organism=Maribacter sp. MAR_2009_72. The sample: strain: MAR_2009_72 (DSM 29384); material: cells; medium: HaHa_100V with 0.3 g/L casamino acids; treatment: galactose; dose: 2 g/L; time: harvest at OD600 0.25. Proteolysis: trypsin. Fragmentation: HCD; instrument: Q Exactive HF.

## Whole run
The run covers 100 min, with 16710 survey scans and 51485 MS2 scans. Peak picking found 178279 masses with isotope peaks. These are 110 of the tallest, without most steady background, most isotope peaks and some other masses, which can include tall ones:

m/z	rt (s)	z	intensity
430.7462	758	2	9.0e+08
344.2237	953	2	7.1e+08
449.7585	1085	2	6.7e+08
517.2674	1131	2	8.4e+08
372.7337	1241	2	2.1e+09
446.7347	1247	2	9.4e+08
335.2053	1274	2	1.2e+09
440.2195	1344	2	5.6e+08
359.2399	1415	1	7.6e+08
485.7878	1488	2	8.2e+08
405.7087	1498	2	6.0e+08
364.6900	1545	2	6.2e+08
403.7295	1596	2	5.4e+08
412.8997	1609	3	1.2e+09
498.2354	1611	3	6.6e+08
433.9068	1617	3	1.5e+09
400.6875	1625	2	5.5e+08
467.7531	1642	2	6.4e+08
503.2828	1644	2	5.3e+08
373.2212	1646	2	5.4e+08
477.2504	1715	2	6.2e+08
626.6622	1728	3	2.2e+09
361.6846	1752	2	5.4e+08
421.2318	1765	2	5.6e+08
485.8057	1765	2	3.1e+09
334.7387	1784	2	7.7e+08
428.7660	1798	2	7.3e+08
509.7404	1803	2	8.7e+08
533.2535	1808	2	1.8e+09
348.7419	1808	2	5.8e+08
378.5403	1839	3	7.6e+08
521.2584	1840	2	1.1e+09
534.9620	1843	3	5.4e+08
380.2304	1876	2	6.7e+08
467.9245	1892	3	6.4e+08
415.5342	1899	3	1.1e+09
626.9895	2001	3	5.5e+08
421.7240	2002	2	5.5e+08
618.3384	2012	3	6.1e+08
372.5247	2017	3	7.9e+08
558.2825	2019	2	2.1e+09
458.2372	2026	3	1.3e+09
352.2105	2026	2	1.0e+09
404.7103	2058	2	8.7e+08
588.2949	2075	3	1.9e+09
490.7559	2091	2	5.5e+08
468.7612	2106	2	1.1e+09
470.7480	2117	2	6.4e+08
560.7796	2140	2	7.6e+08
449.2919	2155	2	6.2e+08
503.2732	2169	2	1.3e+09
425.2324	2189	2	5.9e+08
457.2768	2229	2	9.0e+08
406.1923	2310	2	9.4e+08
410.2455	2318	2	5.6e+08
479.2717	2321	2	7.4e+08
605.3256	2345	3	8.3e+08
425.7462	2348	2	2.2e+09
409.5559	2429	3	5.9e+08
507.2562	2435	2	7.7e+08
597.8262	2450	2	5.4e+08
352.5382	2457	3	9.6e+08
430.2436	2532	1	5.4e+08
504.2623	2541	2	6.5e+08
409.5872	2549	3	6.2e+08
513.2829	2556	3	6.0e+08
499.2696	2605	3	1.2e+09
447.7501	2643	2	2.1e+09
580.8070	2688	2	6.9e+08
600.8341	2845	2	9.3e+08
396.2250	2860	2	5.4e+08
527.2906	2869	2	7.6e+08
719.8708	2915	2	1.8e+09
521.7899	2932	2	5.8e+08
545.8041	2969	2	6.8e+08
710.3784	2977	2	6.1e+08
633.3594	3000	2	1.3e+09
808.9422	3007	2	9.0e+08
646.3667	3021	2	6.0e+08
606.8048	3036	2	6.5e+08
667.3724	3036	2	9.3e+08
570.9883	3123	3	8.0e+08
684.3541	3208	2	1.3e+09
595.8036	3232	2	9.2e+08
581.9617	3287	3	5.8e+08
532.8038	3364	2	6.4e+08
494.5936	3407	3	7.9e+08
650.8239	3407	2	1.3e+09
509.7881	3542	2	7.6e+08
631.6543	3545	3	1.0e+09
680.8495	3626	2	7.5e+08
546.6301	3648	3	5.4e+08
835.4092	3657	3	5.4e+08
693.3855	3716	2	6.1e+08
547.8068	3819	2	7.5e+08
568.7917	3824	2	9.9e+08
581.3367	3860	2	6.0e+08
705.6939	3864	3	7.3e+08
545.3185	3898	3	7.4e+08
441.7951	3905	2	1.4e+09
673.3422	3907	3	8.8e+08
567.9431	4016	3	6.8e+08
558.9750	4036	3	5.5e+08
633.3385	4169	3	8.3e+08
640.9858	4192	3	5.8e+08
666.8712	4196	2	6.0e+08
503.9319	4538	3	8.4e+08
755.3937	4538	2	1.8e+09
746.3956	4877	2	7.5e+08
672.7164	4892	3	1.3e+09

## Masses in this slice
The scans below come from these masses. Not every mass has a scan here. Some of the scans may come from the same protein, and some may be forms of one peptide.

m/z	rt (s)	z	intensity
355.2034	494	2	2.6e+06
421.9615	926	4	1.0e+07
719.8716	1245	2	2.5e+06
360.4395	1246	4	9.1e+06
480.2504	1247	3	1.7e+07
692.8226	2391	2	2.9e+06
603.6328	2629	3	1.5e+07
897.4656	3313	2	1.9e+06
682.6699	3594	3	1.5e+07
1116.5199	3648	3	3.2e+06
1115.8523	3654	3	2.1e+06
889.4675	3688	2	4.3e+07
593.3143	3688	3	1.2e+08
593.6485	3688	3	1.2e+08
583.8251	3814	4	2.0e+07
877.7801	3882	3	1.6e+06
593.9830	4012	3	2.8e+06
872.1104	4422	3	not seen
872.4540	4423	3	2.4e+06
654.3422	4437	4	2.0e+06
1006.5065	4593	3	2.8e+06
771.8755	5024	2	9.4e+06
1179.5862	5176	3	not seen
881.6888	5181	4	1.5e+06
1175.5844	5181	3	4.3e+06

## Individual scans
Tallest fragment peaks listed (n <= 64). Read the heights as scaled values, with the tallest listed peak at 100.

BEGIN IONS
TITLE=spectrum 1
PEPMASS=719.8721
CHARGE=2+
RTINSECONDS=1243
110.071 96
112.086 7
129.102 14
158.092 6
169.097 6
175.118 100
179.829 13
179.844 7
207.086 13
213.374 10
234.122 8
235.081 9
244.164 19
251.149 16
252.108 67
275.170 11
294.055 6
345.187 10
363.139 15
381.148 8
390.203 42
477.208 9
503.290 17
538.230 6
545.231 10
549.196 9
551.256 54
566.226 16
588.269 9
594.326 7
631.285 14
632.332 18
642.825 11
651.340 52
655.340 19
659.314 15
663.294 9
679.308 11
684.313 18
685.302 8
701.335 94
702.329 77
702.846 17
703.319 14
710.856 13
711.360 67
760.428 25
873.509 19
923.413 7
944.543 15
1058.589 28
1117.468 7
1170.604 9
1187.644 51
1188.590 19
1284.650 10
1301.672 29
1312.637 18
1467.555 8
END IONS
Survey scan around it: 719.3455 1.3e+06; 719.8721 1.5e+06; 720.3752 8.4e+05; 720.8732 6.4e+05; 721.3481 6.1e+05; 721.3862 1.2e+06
Best match: HNENALKEQLSR
Chance of being right: 0.99
Fragment assignments: 175.118 = y1, 503.290 = y4, 632.332 = y5, 760.428 = y6, 873.509 = y7, 944.543 = y8, 1058.589 = y9, 1187.644 = y10, 594.326 = y10++, 1301.672 = y11, 651.340 = y11++, 252.108 = b2, 381.148 = b3, 566.226 = b5, 679.308 = b6, 158.092 = y1-NH3, 1170.604 = y10-NH3, 1284.650 = y11-NH3, 642.825 = y11-NH3++, 235.081 = b2-NH3, 363.139 = b3-H2O, 549.196 = b5-NH3, 538.230 = a5, 710.856 = precursor-H2O++, 711.360 = precursor-NH3++, 110.071 = imm H, 112.086 = imm R-NH3

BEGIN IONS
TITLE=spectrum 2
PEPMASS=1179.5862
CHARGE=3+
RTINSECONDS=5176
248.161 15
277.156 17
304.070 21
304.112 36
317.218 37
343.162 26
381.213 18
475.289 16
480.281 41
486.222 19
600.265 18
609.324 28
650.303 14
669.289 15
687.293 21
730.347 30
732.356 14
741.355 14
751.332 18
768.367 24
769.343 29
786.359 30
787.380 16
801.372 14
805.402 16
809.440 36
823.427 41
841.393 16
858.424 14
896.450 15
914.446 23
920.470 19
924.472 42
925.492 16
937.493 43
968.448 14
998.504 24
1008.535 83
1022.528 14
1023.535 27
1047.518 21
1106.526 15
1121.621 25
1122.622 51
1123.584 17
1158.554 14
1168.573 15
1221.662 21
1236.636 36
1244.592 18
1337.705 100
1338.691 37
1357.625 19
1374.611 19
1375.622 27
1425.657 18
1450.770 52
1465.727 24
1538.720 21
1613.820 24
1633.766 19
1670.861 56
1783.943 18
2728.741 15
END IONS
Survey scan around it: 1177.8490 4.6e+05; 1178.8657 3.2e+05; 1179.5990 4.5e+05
Best match: NLDE(me)NSVGASNFYINTLGYLTDIAQSLEYIGK
Chance of being right: 0.90
Fragment assignments: 317.218 = y3, 480.281 = y4, 609.324 = y5, 809.440 = y7, 937.493 = y8, 1008.535 = y9, 1121.621 = y10, 1236.636 = y11, 1337.705 = y12, 1450.770 = y13, 1613.820 = y14, 1670.861 = y15, 1783.943 = y16, 343.162 = b3, 486.222 = b4, 600.265 = b5, 687.293 = b6, 786.359 = b7, 1538.720 = b14, 920.470 = y8-NH3, 1338.691 = y24-H2O++, 669.289 = b6-H2O, 768.367 = b7-H2O, 769.343 = b7-NH3, 277.156 = int(YI)

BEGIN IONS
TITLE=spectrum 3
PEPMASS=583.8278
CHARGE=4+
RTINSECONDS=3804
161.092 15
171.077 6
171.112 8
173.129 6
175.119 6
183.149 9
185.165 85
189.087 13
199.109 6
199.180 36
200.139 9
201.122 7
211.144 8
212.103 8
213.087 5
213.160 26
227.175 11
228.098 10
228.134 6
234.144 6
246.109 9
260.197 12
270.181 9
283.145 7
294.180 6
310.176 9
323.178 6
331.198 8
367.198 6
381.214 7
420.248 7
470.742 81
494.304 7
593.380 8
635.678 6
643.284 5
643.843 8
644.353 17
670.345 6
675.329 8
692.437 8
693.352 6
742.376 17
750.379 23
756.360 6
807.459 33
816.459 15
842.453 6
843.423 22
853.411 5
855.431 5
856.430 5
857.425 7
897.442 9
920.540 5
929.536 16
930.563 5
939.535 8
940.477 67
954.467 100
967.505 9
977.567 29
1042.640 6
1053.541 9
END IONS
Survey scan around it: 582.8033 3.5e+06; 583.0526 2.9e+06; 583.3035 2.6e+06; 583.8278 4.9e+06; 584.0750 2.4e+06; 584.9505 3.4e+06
Best match: VLDVHQYLTGYLLNNKAEIK with an M+1 precursor
Chance of being right: 0.80
Fragment assignments: 260.197 = y2, 816.459 = y7, 929.536 = y8, 1042.640 = y9, 635.678 = y16+++, 213.160 = b2, 855.431 = b7, 310.176 = b3-H2O, 693.352 = b12-NH3++, 185.165 = a2, 856.430 = b7 isotope

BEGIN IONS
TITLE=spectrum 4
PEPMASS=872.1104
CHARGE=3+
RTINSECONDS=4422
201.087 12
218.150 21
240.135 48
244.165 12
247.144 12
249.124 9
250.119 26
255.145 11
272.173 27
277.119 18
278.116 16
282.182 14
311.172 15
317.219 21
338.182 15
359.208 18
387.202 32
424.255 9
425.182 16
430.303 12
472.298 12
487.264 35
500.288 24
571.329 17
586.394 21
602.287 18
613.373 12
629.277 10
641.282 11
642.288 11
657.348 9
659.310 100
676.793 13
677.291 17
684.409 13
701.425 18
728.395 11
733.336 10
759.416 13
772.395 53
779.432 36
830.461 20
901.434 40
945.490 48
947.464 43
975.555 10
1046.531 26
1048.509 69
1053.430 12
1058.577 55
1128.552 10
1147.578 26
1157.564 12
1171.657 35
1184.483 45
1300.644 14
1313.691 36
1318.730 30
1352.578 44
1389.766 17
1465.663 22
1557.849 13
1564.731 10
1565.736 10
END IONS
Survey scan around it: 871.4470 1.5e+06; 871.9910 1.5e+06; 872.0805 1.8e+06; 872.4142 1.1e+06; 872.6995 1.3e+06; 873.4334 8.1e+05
Best match: EAMVNLITHYQPGIVGMQEVLDR with an M+1 precursor
Chance of being right: 0.40
Close rivals: EAMVN(deam)LITHYQPGIVGMQEVLDR [0.10]
Fragment assignments (top candidate): 947.464 = y8, 1046.531 = y9, 1313.691 = y12, 657.348 = y12++, 201.087 = b2, 1300.644 = b11

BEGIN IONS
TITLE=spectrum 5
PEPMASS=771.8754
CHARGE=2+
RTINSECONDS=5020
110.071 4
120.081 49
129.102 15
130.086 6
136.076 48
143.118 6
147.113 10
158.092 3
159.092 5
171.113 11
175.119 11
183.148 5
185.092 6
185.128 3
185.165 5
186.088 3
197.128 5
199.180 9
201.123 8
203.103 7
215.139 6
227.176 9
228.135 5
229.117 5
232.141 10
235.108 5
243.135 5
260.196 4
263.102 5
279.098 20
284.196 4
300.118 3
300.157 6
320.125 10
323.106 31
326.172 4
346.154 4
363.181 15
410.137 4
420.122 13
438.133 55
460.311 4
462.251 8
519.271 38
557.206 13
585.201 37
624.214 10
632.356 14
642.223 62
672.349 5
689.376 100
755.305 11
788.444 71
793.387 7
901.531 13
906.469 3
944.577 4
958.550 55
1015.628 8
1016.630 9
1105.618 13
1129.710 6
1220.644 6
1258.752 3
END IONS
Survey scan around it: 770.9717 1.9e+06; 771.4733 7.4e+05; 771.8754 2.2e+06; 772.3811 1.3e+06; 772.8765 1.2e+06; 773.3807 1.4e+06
Best match: no confident match

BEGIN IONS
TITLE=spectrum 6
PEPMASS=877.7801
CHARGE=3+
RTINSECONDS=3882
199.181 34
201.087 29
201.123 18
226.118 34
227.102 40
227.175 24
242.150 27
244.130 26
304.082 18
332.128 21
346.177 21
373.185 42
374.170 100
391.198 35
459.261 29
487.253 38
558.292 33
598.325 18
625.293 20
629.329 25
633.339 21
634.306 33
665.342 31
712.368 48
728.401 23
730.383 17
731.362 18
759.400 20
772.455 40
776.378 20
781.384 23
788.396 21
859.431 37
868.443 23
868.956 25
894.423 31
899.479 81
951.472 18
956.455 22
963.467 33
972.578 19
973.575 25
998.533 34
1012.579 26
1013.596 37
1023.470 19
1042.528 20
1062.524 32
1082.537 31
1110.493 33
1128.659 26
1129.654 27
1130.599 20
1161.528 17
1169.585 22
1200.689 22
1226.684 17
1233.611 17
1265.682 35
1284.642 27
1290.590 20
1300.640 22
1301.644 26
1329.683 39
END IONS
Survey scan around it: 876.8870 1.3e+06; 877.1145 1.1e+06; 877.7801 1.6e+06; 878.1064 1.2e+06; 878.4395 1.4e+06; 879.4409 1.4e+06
Best match: EAMVNLITHYQPGIVGM(ox)QEVLDR with an M+2 precursor
Chance of being right: 0.60
Fragment assignments: 759.400 = y6, 963.467 = y8, 1062.524 = y9, 1329.683 = y12, 665.342 = y12++, 201.087 = b2, 332.128 = b3, 1300.640 = b11, 998.533 = y9-CH4SO, 1265.682 = y12-CH4SO, 1301.644 = b11 isotope

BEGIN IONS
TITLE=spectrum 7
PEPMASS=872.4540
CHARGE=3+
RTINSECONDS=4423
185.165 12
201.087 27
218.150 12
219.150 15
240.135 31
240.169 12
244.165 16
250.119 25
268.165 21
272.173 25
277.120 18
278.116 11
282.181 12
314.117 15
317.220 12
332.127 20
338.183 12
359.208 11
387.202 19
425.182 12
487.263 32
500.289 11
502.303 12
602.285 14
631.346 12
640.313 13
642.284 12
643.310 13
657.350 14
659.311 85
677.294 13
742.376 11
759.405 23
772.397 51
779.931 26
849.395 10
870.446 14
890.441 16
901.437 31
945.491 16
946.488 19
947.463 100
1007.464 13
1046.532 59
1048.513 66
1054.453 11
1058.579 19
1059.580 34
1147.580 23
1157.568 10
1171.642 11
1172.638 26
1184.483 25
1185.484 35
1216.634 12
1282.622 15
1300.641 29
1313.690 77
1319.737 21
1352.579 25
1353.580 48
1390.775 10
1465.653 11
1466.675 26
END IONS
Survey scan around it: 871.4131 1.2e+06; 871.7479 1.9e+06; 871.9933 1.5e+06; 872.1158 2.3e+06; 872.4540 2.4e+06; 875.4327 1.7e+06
Best match: EAMVNLITHYQPGIVGMQEVLDR with an M+2 precursor
Chance of being right: 0.90
Fragment assignments: 502.303 = y4, 631.346 = y5, 759.405 = y6, 890.441 = y7, 947.463 = y8, 1046.532 = y9, 1216.634 = y11, 1313.690 = y12, 657.350 = y12++, 201.087 = b2, 332.127 = b3, 1300.641 = b11, 742.376 = y6-NH3, 314.117 = b3-H2O, 640.313 = b6-H2O, 1282.622 = b11-H2O, 268.165 = int(PGI)

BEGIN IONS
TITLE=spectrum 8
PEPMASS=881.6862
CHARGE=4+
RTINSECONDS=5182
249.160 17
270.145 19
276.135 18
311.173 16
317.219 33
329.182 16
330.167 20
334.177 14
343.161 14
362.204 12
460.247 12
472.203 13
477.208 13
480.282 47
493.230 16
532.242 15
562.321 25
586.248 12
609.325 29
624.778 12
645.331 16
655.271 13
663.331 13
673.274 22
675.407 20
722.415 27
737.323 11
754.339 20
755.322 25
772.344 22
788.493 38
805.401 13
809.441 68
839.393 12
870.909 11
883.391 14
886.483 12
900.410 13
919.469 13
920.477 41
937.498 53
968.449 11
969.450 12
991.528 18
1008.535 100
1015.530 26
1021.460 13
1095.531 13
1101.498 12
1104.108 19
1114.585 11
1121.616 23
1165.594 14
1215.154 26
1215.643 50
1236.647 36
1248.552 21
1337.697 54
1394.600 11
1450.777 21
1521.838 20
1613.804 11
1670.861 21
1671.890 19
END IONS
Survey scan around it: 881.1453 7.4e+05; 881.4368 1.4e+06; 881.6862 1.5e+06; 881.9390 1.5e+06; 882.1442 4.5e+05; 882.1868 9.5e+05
Best match: NLDENSVGASNFYINTLGYLTDIAQSLEYIGK with an M+1 precursor
Chance of being right: 0.75
Close rivals: NLDENSVGASNFYIN(deam)TLGYLTDIAQSLEYIGK [0.25]
Fragment assignments (top candidate): 317.219 = y3, 480.282 = y4, 609.325 = y5, 722.415 = y6, 809.441 = y7, 937.498 = y8, 1008.535 = y9, 1121.616 = y10, 1236.647 = y11, 1337.697 = y12, 1450.777 = y13, 1670.861 = y15, 343.161 = b3, 472.203 = b4, 586.248 = b5, 673.274 = b6, 772.344 = b7, 900.410 = b9, 1248.552 = b12, 920.477 = y8-NH3, 460.247 = y8-H2O++, 655.271 = b6-H2O, 754.339 = b7-H2O, 755.322 = b7-NH3, 1394.600 = b13-NH3, 311.173 = int(INT-H2O), 329.182 = int(INT), 330.167 = int(LTD), 334.177 = int(LGY), 493.230 = int(YLTD)

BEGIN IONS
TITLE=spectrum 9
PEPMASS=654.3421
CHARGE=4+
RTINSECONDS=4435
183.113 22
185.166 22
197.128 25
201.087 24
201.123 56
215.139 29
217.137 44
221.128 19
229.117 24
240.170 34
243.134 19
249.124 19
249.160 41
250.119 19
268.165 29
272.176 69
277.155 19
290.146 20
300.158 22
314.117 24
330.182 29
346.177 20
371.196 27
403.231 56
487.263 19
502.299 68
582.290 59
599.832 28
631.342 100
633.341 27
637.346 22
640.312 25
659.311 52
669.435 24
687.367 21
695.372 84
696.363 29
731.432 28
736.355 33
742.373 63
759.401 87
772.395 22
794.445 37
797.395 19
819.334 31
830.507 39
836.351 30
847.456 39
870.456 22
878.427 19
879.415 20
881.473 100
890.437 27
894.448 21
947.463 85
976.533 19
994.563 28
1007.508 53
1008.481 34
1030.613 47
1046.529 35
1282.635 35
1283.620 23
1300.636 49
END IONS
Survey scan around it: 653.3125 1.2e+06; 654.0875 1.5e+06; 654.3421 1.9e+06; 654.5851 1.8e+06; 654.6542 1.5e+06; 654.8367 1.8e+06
Best match: EAMVNLITHYQPGIVGMQEVLDR with an M+1 precursor
Chance of being right: 0.85
Fragment assignments: 290.146 = y2, 403.231 = y3, 502.299 = y4, 631.342 = y5, 759.401 = y6, 890.437 = y7, 947.463 = y8, 1046.529 = y9, 201.087 = b2, 1300.636 = b11, 742.373 = y6-NH3, 371.196 = y6-H2O++, 314.117 = b3-H2O, 640.312 = b6-H2O, 1282.635 = b11-H2O, 1283.620 = b11-NH3, 268.165 = int(PGI)

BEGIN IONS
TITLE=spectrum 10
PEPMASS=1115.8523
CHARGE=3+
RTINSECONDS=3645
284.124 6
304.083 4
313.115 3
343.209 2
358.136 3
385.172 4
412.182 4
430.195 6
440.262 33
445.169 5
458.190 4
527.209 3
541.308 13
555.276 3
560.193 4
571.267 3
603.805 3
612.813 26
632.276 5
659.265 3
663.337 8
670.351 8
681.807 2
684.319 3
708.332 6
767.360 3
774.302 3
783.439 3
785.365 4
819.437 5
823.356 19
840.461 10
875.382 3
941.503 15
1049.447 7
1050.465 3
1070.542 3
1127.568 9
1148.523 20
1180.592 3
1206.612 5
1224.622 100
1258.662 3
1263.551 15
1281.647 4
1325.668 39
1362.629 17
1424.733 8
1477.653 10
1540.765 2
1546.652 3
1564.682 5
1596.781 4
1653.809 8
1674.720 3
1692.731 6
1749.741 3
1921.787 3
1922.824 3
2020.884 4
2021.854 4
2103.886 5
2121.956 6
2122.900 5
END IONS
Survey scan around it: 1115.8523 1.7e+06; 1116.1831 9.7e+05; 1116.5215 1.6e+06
Best match: DDNLLHDPEVDVDSQGGDVTPGETGLETPPAR
Chance of being right: 0.99
Fragment assignments: 343.209 = y3, 440.262 = y4, 541.308 = y5, 670.351 = y6, 783.439 = y7, 840.461 = y8, 941.503 = y9, 1070.542 = y10, 1127.568 = y11, 1224.622 = y12, 612.813 = y12++, 1325.668 = y13, 663.337 = y13++, 1424.733 = y14, 1596.781 = y16, 1653.809 = y17, 458.190 = b4, 571.267 = b5, 708.332 = b6, 823.356 = b7, 412.182 = b7++, 1049.447 = b9, 1148.523 = b10, 1263.551 = b11, 632.276 = b11++, 1362.629 = b12, 681.807 = b12++, 1477.653 = b13, 1564.682 = b14, 1692.731 = b15, 1749.741 = b16, 875.382 = b16++, 1921.787 = b18, 2020.884 = b19, 555.276 = y11-H2O++, 1206.612 = y12-H2O, 603.805 = y12-H2O++, 1546.652 = b14-H2O, 1674.720 = b15-H2O, 2103.886 = b20-H2O, 430.195 = a4, 284.124 = int(PGE), 358.136 = int(QGGD), 385.172 = int(TPGE)

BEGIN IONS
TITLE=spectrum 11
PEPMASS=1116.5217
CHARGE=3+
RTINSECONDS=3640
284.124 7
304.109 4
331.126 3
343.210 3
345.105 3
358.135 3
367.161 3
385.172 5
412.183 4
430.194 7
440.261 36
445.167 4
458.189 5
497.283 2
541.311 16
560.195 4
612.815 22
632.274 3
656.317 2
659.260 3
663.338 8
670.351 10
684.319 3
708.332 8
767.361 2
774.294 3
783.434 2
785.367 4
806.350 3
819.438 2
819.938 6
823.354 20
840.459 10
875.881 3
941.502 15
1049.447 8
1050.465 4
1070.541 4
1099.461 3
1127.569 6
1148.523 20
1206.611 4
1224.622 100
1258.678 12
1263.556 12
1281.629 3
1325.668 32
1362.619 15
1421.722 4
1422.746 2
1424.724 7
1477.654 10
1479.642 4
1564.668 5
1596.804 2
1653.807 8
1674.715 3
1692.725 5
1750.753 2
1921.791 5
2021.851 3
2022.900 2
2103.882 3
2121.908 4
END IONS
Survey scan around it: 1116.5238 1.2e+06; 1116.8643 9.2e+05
Best match: DDNLLHDPEVDVDSQGGDVTPGETGLETPPAR with an M+2 precursor
Chance of being right: 0.99
Fragment assignments: 343.210 = y3, 440.261 = y4, 541.311 = y5, 670.351 = y6, 783.434 = y7, 840.459 = y8, 941.502 = y9, 1070.541 = y10, 1127.569 = y11, 1224.622 = y12, 612.815 = y12++, 1325.668 = y13, 663.338 = y13++, 1424.724 = y14, 1596.804 = y16, 1653.807 = y17, 345.105 = b3, 458.189 = b4, 708.332 = b6, 823.354 = b7, 412.183 = b7++, 1049.447 = b9, 1148.523 = b10, 1263.556 = b11, 632.274 = b11++, 1362.619 = b12, 1477.654 = b13, 1564.668 = b14, 1692.725 = b15, 1921.791 = b18, 2121.908 = b20, 1206.611 = y12-H2O, 1674.715 = b15-H2O, 2103.882 = b20-H2O, 430.194 = a4, 284.124 = int(PGE), 331.126 = int(DSQ), 358.135 = int(QGGD), 385.172 = int(TPGE)

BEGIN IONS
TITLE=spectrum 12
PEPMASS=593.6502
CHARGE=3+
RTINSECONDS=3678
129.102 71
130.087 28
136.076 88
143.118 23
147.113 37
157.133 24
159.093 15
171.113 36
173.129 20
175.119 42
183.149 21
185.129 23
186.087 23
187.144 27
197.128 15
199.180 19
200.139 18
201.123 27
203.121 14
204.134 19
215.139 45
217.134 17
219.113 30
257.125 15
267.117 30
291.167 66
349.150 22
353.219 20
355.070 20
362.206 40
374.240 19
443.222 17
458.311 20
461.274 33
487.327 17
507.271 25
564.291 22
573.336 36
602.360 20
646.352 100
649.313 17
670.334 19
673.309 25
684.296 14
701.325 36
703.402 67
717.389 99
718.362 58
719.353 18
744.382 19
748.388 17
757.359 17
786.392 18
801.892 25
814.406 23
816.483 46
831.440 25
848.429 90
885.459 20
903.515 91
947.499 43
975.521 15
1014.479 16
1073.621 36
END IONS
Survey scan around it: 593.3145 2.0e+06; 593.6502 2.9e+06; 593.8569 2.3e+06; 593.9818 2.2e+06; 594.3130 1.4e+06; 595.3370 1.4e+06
Best match: IANAYNALVMAGQVASGK with an M+1 precursor
Chance of being right: 0.99
Fragment assignments: 147.113 = y1, 204.134 = y2, 291.167 = y3, 362.206 = y4, 461.274 = y5, 646.352 = y7, 717.389 = y8, 848.429 = y9, 947.499 = y10, 185.129 = b2, 831.440 = b8, 129.102 = y1-H2O, 130.087 = y1-NH3, 701.325 = b7-NH3, 814.406 = b8-NH3, 157.133 = a2, 143.118 = int(VA-CO), 171.113 = int(VA), 186.087 = int(AN), 257.125 = int(ANA), 349.150 = int(NAY), 136.076 = imm Y

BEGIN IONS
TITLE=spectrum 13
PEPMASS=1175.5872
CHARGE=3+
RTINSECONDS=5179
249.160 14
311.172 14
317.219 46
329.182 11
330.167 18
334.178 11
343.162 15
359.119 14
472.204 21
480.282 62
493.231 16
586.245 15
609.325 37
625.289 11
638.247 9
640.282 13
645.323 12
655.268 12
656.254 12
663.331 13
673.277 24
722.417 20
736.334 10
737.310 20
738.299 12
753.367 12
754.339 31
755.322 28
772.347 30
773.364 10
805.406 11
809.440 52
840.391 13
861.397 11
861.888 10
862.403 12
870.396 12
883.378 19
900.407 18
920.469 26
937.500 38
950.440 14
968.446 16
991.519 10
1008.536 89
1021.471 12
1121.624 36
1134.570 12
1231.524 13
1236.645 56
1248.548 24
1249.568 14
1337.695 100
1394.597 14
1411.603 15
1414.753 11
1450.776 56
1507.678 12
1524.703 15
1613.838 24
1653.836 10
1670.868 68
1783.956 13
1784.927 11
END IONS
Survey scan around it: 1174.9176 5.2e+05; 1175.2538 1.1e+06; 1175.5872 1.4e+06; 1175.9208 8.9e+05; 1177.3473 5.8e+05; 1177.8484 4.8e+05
Best match: NLDENSVGASNFYINTLGYLTDIAQSLEYIGK with an M+2 precursor
Chance of being right: 0.99
Fragment assignments: 317.219 = y3, 480.282 = y4, 609.325 = y5, 722.417 = y6, 809.440 = y7, 937.500 = y8, 1008.536 = y9, 1121.624 = y10, 1236.645 = y11, 1337.695 = y12, 1450.776 = y13, 1613.838 = y14, 1670.868 = y15, 1783.956 = y16, 343.162 = b3, 472.204 = b4, 586.245 = b5, 673.277 = b6, 772.347 = b7, 900.407 = b9, 1248.548 = b12, 1411.603 = b13, 1524.703 = b14, 920.469 = y8-NH3, 991.519 = y9-NH3, 1653.836 = y15-NH3, 655.268 = b6-H2O, 656.254 = b6-NH3, 754.339 = b7-H2O, 755.322 = b7-NH3, 883.378 = b9-NH3, 1231.524 = b12-NH3, 1394.597 = b13-NH3, 1507.678 = b14-NH3, 311.172 = int(INT-H2O), 329.182 = int(INT), 330.167 = int(LTD), 334.178 = int(LGY), 359.119 = int(DEN), 493.231 = int(YLTD)

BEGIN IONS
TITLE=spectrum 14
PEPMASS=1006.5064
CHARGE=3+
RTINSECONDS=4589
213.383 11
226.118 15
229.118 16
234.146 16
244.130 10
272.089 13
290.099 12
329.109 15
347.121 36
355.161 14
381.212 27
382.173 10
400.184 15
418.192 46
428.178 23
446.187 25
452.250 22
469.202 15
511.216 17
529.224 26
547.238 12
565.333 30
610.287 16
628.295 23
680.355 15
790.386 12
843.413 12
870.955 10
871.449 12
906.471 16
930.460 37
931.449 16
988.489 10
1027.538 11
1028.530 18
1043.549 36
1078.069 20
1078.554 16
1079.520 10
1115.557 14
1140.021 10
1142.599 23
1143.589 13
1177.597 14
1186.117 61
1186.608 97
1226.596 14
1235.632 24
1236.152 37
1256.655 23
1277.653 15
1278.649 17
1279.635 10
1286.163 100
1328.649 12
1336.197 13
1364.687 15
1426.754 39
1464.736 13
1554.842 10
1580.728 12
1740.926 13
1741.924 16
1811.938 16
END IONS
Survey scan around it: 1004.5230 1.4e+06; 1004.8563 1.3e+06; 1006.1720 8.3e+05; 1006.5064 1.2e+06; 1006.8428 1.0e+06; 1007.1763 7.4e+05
Best match: SSDGVTVSETEIAADKGLNVLSYDLAFSK with an M+1 precursor
Chance of being right: 0.99
Fragment assignments: 234.146 = y2, 381.212 = y3, 452.250 = y4, 565.333 = y5, 680.355 = y6, 843.413 = y7, 930.460 = y8, 1043.549 = y9, 1142.599 = y10, 1256.655 = y11, 1426.754 = y13, 1554.842 = y14, 1740.926 = y16, 870.955 = y16++, 1811.938 = y17, 906.471 = y17++, 1027.538 = y19++, 1078.069 = y20++, 1186.117 = y22++, 1235.632 = y23++, 1286.163 = y24++, 290.099 = b3, 347.121 = b4, 446.187 = b5, 547.238 = b6, 1226.596 = b24++, 1177.597 = y22-NH3++, 1277.653 = y24-NH3++, 272.089 = b3-H2O, 329.109 = b4-H2O, 428.178 = b5-H2O, 529.224 = b6-H2O, 628.295 = b7-H2O, 1078.554 = b22-H2O++, 418.192 = a5, 229.118 = int(DL), 244.130 = int(DK), 871.449 = y16++ isotope, 1741.924 = y16 isotope

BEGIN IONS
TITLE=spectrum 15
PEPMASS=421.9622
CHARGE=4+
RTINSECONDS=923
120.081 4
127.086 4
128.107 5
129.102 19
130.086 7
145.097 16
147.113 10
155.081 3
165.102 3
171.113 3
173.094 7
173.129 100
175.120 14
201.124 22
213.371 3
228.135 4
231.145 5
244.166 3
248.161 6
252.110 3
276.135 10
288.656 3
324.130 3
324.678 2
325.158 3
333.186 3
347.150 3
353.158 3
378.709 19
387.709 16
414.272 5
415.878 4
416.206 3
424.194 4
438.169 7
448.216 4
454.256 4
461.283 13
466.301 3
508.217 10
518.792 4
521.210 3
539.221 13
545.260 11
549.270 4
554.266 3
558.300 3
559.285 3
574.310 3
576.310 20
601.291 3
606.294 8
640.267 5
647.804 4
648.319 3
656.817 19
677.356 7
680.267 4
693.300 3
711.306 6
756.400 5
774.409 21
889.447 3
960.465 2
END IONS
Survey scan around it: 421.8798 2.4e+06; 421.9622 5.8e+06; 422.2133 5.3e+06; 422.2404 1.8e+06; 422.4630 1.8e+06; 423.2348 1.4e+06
Best match: none found

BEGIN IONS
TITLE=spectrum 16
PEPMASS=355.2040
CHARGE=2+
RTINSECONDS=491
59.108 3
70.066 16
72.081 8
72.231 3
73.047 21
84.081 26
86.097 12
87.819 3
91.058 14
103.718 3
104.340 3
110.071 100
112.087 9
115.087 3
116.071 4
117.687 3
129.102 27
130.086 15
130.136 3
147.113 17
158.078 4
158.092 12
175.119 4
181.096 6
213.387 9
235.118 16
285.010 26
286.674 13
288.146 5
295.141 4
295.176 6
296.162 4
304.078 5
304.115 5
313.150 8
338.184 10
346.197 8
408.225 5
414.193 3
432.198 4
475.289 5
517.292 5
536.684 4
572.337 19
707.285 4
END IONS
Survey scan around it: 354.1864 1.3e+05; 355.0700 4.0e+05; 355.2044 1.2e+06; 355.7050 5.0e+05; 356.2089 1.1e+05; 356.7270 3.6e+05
Best match: HPAGSLK
Chance of being right: 0.40
Fragment assignments: 147.113 = y1, 475.289 = y5, 572.337 = y6, 286.674 = y6++, 235.118 = b2, 129.102 = y1-H2O, 130.086 = y1-NH3, 288.146 = b3-H2O, 432.198 = b5-H2O, 346.197 = precursor-H2O++, 313.150 = int(PAGS), 70.066 = imm P, 84.081 = imm K-NH3, 86.097 = imm L/I, 110.071 = imm H

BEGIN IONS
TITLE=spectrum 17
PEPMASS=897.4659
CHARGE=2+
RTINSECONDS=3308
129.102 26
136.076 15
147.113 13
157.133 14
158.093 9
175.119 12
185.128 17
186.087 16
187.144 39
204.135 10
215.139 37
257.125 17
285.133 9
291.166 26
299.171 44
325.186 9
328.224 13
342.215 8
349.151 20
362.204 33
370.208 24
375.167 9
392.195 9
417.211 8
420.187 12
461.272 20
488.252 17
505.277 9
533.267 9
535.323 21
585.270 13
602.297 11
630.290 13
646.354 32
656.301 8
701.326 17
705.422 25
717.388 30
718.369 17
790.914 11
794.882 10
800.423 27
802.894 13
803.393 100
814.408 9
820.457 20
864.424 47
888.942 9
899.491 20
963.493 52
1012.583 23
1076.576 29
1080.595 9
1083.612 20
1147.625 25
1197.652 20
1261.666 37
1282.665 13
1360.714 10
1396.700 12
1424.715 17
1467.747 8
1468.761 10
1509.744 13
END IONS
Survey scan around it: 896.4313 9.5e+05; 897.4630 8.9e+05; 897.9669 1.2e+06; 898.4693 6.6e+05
Best match: IANAYNALVM(ox)AGQVASGK
Chance of being right: 0.99
Fragment assignments: 147.113 = y1, 204.135 = y2, 291.166 = y3, 362.204 = y4, 461.272 = y5, 646.354 = y7, 717.388 = y8, 864.424 = y9, 963.493 = y10, 1076.576 = y11, 1147.625 = y12, 1261.666 = y13, 1424.715 = y14, 185.128 = b2, 299.171 = b3, 370.208 = b4, 533.267 = b5, 129.102 = y1-H2O, 800.423 = y9-CH4SO, 899.491 = y10-CH4SO, 1012.583 = y11-CH4SO, 1083.612 = y12-CH4SO, 1197.652 = y13-CH4SO, 1360.714 = y14-CH4SO, 630.290 = b6-NH3, 701.326 = b7-NH3, 814.408 = b8-NH3, 157.133 = a2, 342.215 = a4, 505.277 = a5, 158.093 = int(AN-CO), 186.087 = int(AN), 257.125 = int(ANA), 349.151 = int(NAY), 375.167 = int(VM(ox)AG), 420.187 = int(ANAY), 136.076 = imm Y

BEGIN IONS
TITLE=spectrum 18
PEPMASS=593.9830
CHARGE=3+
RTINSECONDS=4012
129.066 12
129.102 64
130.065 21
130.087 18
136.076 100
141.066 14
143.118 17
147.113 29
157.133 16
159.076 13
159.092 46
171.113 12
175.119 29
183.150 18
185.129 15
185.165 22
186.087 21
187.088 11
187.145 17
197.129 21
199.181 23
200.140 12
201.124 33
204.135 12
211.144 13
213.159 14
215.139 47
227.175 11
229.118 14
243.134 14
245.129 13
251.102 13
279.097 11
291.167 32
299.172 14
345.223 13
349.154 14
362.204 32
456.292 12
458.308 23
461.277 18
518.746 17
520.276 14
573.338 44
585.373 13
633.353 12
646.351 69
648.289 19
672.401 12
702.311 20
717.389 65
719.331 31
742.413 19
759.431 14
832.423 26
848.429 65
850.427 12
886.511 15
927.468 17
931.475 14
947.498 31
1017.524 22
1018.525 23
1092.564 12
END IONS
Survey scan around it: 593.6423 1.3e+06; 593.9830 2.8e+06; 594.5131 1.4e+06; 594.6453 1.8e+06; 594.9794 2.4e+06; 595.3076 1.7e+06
Best match: IANAYN(deam)ALVMAGQVASGK with an M+1 precursor
Chance of being right: 0.80
Close rivals: IAN(deam)AYNALVMAGQVASGK with an M+1 precursor [0.10]
Fragment assignments (top candidate): 147.113 = y1, 204.135 = y2, 291.167 = y3, 362.204 = y4, 461.277 = y5, 646.351 = y7, 717.389 = y8, 848.429 = y9, 947.498 = y10, 185.129 = b2, 299.172 = b3, 719.331 = b7, 832.423 = b8, 129.102 = y1-H2O, 130.087 = y1-NH3, 702.311 = b7-NH3, 157.133 = a2, 129.066 = int(AG), 141.066 = int(AS-H2O), 143.118 = int(VA-CO), 159.076 = int(AS), 171.113 = int(VA), 185.165 = int(LV-CO), 186.087 = int(AN), 213.159 = int(LV), 251.102 = int(YN(deam)-CO), 279.097 = int(YN(deam)), 349.154 = int(NAY), 136.076 = imm Y

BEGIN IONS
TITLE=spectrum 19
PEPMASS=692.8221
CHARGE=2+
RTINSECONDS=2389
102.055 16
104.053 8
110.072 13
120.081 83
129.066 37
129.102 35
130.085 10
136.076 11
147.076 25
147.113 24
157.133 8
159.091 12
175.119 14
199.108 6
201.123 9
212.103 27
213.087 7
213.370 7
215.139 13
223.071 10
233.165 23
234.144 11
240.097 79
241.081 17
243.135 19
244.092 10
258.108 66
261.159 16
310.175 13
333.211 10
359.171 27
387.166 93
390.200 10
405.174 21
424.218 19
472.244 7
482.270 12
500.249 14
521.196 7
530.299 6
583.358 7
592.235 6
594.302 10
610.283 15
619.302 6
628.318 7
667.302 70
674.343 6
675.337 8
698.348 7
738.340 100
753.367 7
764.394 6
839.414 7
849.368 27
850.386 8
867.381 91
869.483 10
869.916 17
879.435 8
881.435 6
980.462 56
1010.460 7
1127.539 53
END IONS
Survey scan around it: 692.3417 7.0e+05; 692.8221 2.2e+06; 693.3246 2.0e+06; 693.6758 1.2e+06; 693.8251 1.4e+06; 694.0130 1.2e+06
Best match: EQFLEAGGENYK
Chance of being right: 0.99
Fragment assignments: 147.113 = y1, 310.175 = y2, 424.218 = y3, 610.283 = y5, 667.302 = y6, 738.340 = y7, 867.381 = y8, 980.462 = y9, 1127.539 = y10, 258.108 = b2, 405.174 = b3, 129.102 = y1-H2O, 130.085 = y1-NH3, 849.368 = y8-H2O, 240.097 = b2-H2O, 241.081 = b2-NH3, 387.166 = b3-H2O, 500.249 = b4-H2O, 102.055 = a1, 129.066 = int(AG), 215.139 = int(LE-CO), 233.165 = int(FL-CO), 243.135 = int(LE), 244.092 = int(EN), 261.159 = int(FL), 390.200 = int(FLE), 120.081 = imm F, 136.076 = imm Y

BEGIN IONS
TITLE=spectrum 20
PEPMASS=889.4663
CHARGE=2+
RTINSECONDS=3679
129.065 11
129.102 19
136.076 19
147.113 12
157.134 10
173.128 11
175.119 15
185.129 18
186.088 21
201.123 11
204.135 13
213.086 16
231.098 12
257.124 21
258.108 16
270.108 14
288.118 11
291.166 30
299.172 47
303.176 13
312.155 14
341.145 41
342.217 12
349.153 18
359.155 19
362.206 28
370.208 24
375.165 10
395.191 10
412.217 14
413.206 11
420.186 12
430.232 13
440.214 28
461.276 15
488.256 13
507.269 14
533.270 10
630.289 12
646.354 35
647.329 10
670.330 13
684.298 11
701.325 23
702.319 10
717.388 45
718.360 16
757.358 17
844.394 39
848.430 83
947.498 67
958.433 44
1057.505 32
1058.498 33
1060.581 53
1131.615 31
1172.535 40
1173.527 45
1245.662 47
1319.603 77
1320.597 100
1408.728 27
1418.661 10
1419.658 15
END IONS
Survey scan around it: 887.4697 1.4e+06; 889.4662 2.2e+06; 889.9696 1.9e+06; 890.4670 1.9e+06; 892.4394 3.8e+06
Against scan 17, the neutral mass is about 16.00 Da lighter. Recurring here: that scan's b5, y1, y2, y3, y4, y5, y7 and y8. Shifted by that mass: that scan's y9 to 848.430, y10 to 947.498, y11 to 1060.581, y12 to 1131.615, y13 to 1245.662.
Best match: IANAYNALVMAGQVASGK
Chance of being right: 0.99
Fragment assignments: 147.113 = y1, 204.135 = y2, 291.166 = y3, 362.206 = y4, 461.276 = y5, 646.354 = y7, 717.388 = y8, 848.430 = y9, 947.498 = y10, 1060.581 = y11, 1131.615 = y12, 1245.662 = y13, 1408.728 = y14, 185.129 = b2, 299.172 = b3, 370.208 = b4, 533.270 = b5, 718.360 = b7, 129.102 = y1-H2O, 630.289 = b6-NH3, 701.325 = b7-NH3, 157.134 = a2, 342.217 = a4, 186.088 = int(AN), 257.124 = int(ANA), 349.153 = int(NAY), 420.186 = int(ANAY), 136.076 = imm Y
Apparently also in the isolation window: AGETVFDVNSSYGFQR, 2+, precursor 888.91. Ions: 129.065 = b2, 175.119 = y1, 258.108 = b3, 303.176 = y2, 359.155 = b4, 507.269 = y4, 670.330 = y5, 757.358 = y6, 844.394 = y7, 958.433 = y8, 1057.505 = y9, 1172.535 = y10, 1319.603 = y11

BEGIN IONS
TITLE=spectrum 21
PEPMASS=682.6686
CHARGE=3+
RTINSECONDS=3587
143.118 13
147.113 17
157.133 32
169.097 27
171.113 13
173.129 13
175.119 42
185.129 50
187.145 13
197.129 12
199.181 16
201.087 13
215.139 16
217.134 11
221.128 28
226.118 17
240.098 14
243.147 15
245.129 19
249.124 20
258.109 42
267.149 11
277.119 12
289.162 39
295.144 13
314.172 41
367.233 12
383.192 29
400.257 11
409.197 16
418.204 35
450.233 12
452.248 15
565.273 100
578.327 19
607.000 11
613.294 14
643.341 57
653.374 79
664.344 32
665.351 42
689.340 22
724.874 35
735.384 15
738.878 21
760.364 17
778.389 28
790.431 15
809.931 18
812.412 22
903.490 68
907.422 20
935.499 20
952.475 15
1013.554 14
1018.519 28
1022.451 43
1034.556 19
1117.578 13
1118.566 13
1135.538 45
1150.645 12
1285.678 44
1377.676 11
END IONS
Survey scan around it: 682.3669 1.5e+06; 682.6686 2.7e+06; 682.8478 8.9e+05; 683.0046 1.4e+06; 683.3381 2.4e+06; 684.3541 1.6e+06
Best match: SSTFFVNKLDENVFEGGR
Chance of being right: 0.99
Fragment assignments: 175.119 = y1, 289.162 = y3, 418.204 = y4, 565.273 = y5, 664.344 = y6, 778.389 = y7, 907.422 = y8, 1022.451 = y9, 1135.538 = y10, 1377.676 = y12, 689.340 = y12++, 738.878 = y13++, 812.412 = y14++, 760.364 = y7-H2O, 258.109 = b3-H2O

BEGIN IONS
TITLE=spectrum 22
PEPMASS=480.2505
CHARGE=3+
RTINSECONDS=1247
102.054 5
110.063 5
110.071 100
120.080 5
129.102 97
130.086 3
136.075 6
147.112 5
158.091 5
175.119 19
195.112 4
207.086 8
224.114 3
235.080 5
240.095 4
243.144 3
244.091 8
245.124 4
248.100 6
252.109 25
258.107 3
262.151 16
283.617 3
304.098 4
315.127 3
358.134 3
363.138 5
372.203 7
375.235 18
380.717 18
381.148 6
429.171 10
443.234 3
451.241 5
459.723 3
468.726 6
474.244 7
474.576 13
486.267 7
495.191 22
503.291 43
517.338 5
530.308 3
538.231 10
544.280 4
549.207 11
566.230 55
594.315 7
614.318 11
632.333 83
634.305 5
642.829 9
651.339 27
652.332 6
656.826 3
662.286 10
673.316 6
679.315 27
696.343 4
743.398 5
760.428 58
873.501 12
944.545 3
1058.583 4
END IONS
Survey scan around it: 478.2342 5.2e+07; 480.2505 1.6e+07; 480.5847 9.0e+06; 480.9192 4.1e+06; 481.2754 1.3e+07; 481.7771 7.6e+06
The same neutral mass as scan 1, at another charge and at about the same time. Shared peaks include that scan's y4, y5, y6, y7, y8, y9, y10++ and y11++.
Best match: HNENALKEQLSR
Chance of being right: 0.99
Fragment assignments: 175.119 = y1, 262.151 = y2, 375.235 = y3, 503.291 = y4, 632.333 = y5, 760.428 = y6, 380.717 = y6++, 873.501 = y7, 944.545 = y8, 1058.583 = y9, 594.315 = y10++, 651.339 = y11++, 252.109 = b2, 381.148 = b3, 495.191 = b4, 248.100 = b4++, 566.230 = b5, 283.617 = b5++, 679.315 = b6, 468.726 = b8++, 158.091 = y1-NH3, 245.124 = y2-NH3, 486.267 = y4-NH3, 243.144 = y4-H2O++, 614.318 = y5-H2O, 743.398 = y6-NH3, 372.203 = y6-NH3++, 642.829 = y11-NH3++, 235.080 = b2-NH3, 363.138 = b3-H2O, 549.207 = b5-NH3, 662.286 = b6-NH3, 459.723 = b8-H2O++, 224.114 = a2, 538.231 = a5, 474.244 = precursor-H2O+++, 474.576 = precursor-NH3+++, 240.095 = int(EQ-H2O), 244.091 = int(NE), 258.107 = int(EQ), 315.127 = int(ENA), 358.134 = int(NEN), 429.171 = int(NENA), 102.054 = imm E, 110.071 = imm H

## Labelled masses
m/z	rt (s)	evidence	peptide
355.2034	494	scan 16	HPAGSLK (only a guess)
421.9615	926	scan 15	unassigned
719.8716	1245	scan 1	HNENALKEQLSR
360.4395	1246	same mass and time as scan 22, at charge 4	HNENALKEQLSR
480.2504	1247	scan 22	HNENALKEQLSR
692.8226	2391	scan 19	EQFLEAGGENYK
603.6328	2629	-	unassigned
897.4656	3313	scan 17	IANAYNALVM(ox)AGQVASGK
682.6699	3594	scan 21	SSTFFVNKLDENVFEGGR
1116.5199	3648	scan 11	DDNLLHDPEVDVDSQGGDVTPGETGLETPPAR with an M+2 precursor
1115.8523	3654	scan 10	DDNLLHDPEVDVDSQGGDVTPGETGLETPPAR
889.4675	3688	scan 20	IANAYNALVMAGQVASGK
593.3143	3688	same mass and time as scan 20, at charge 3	IANAYNALVMAGQVASGK
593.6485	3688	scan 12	IANAYNALVMAGQVASGK with an M+1 precursor
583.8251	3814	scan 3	VLDVHQYLTGYLLNNKAEIK with an M+1 precursor (uncertain)
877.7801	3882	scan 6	EAMVNLITHYQPGIVGM(ox)QEVLDR with an M+2 precursor (uncertain)
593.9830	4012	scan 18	IANAYN(deam)ALVMAGQVASGK with an M+1 precursor (uncertain)
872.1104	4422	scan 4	EAMVNLITHYQPGIVGMQEVLDR with an M+1 precursor (only a guess)
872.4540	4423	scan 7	EAMVNLITHYQPGIVGMQEVLDR with an M+2 precursor
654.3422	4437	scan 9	EAMVNLITHYQPGIVGMQEVLDR with an M+1 precursor
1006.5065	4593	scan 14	SSDGVTVSETEIAADKGLNVLSYDLAFSK with an M+1 precursor
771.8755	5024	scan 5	unassigned
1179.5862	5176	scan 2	NLDE(me)NSVGASNFYINTLGYLTDIAQSLEYIGK
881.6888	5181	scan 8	NLDENSVGASNFYINTLGYLTDIAQSLEYIGK with an M+1 precursor (uncertain)
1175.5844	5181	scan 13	NLDENSVGASNFYINTLGYLTDIAQSLEYIGK with an M+2 precursor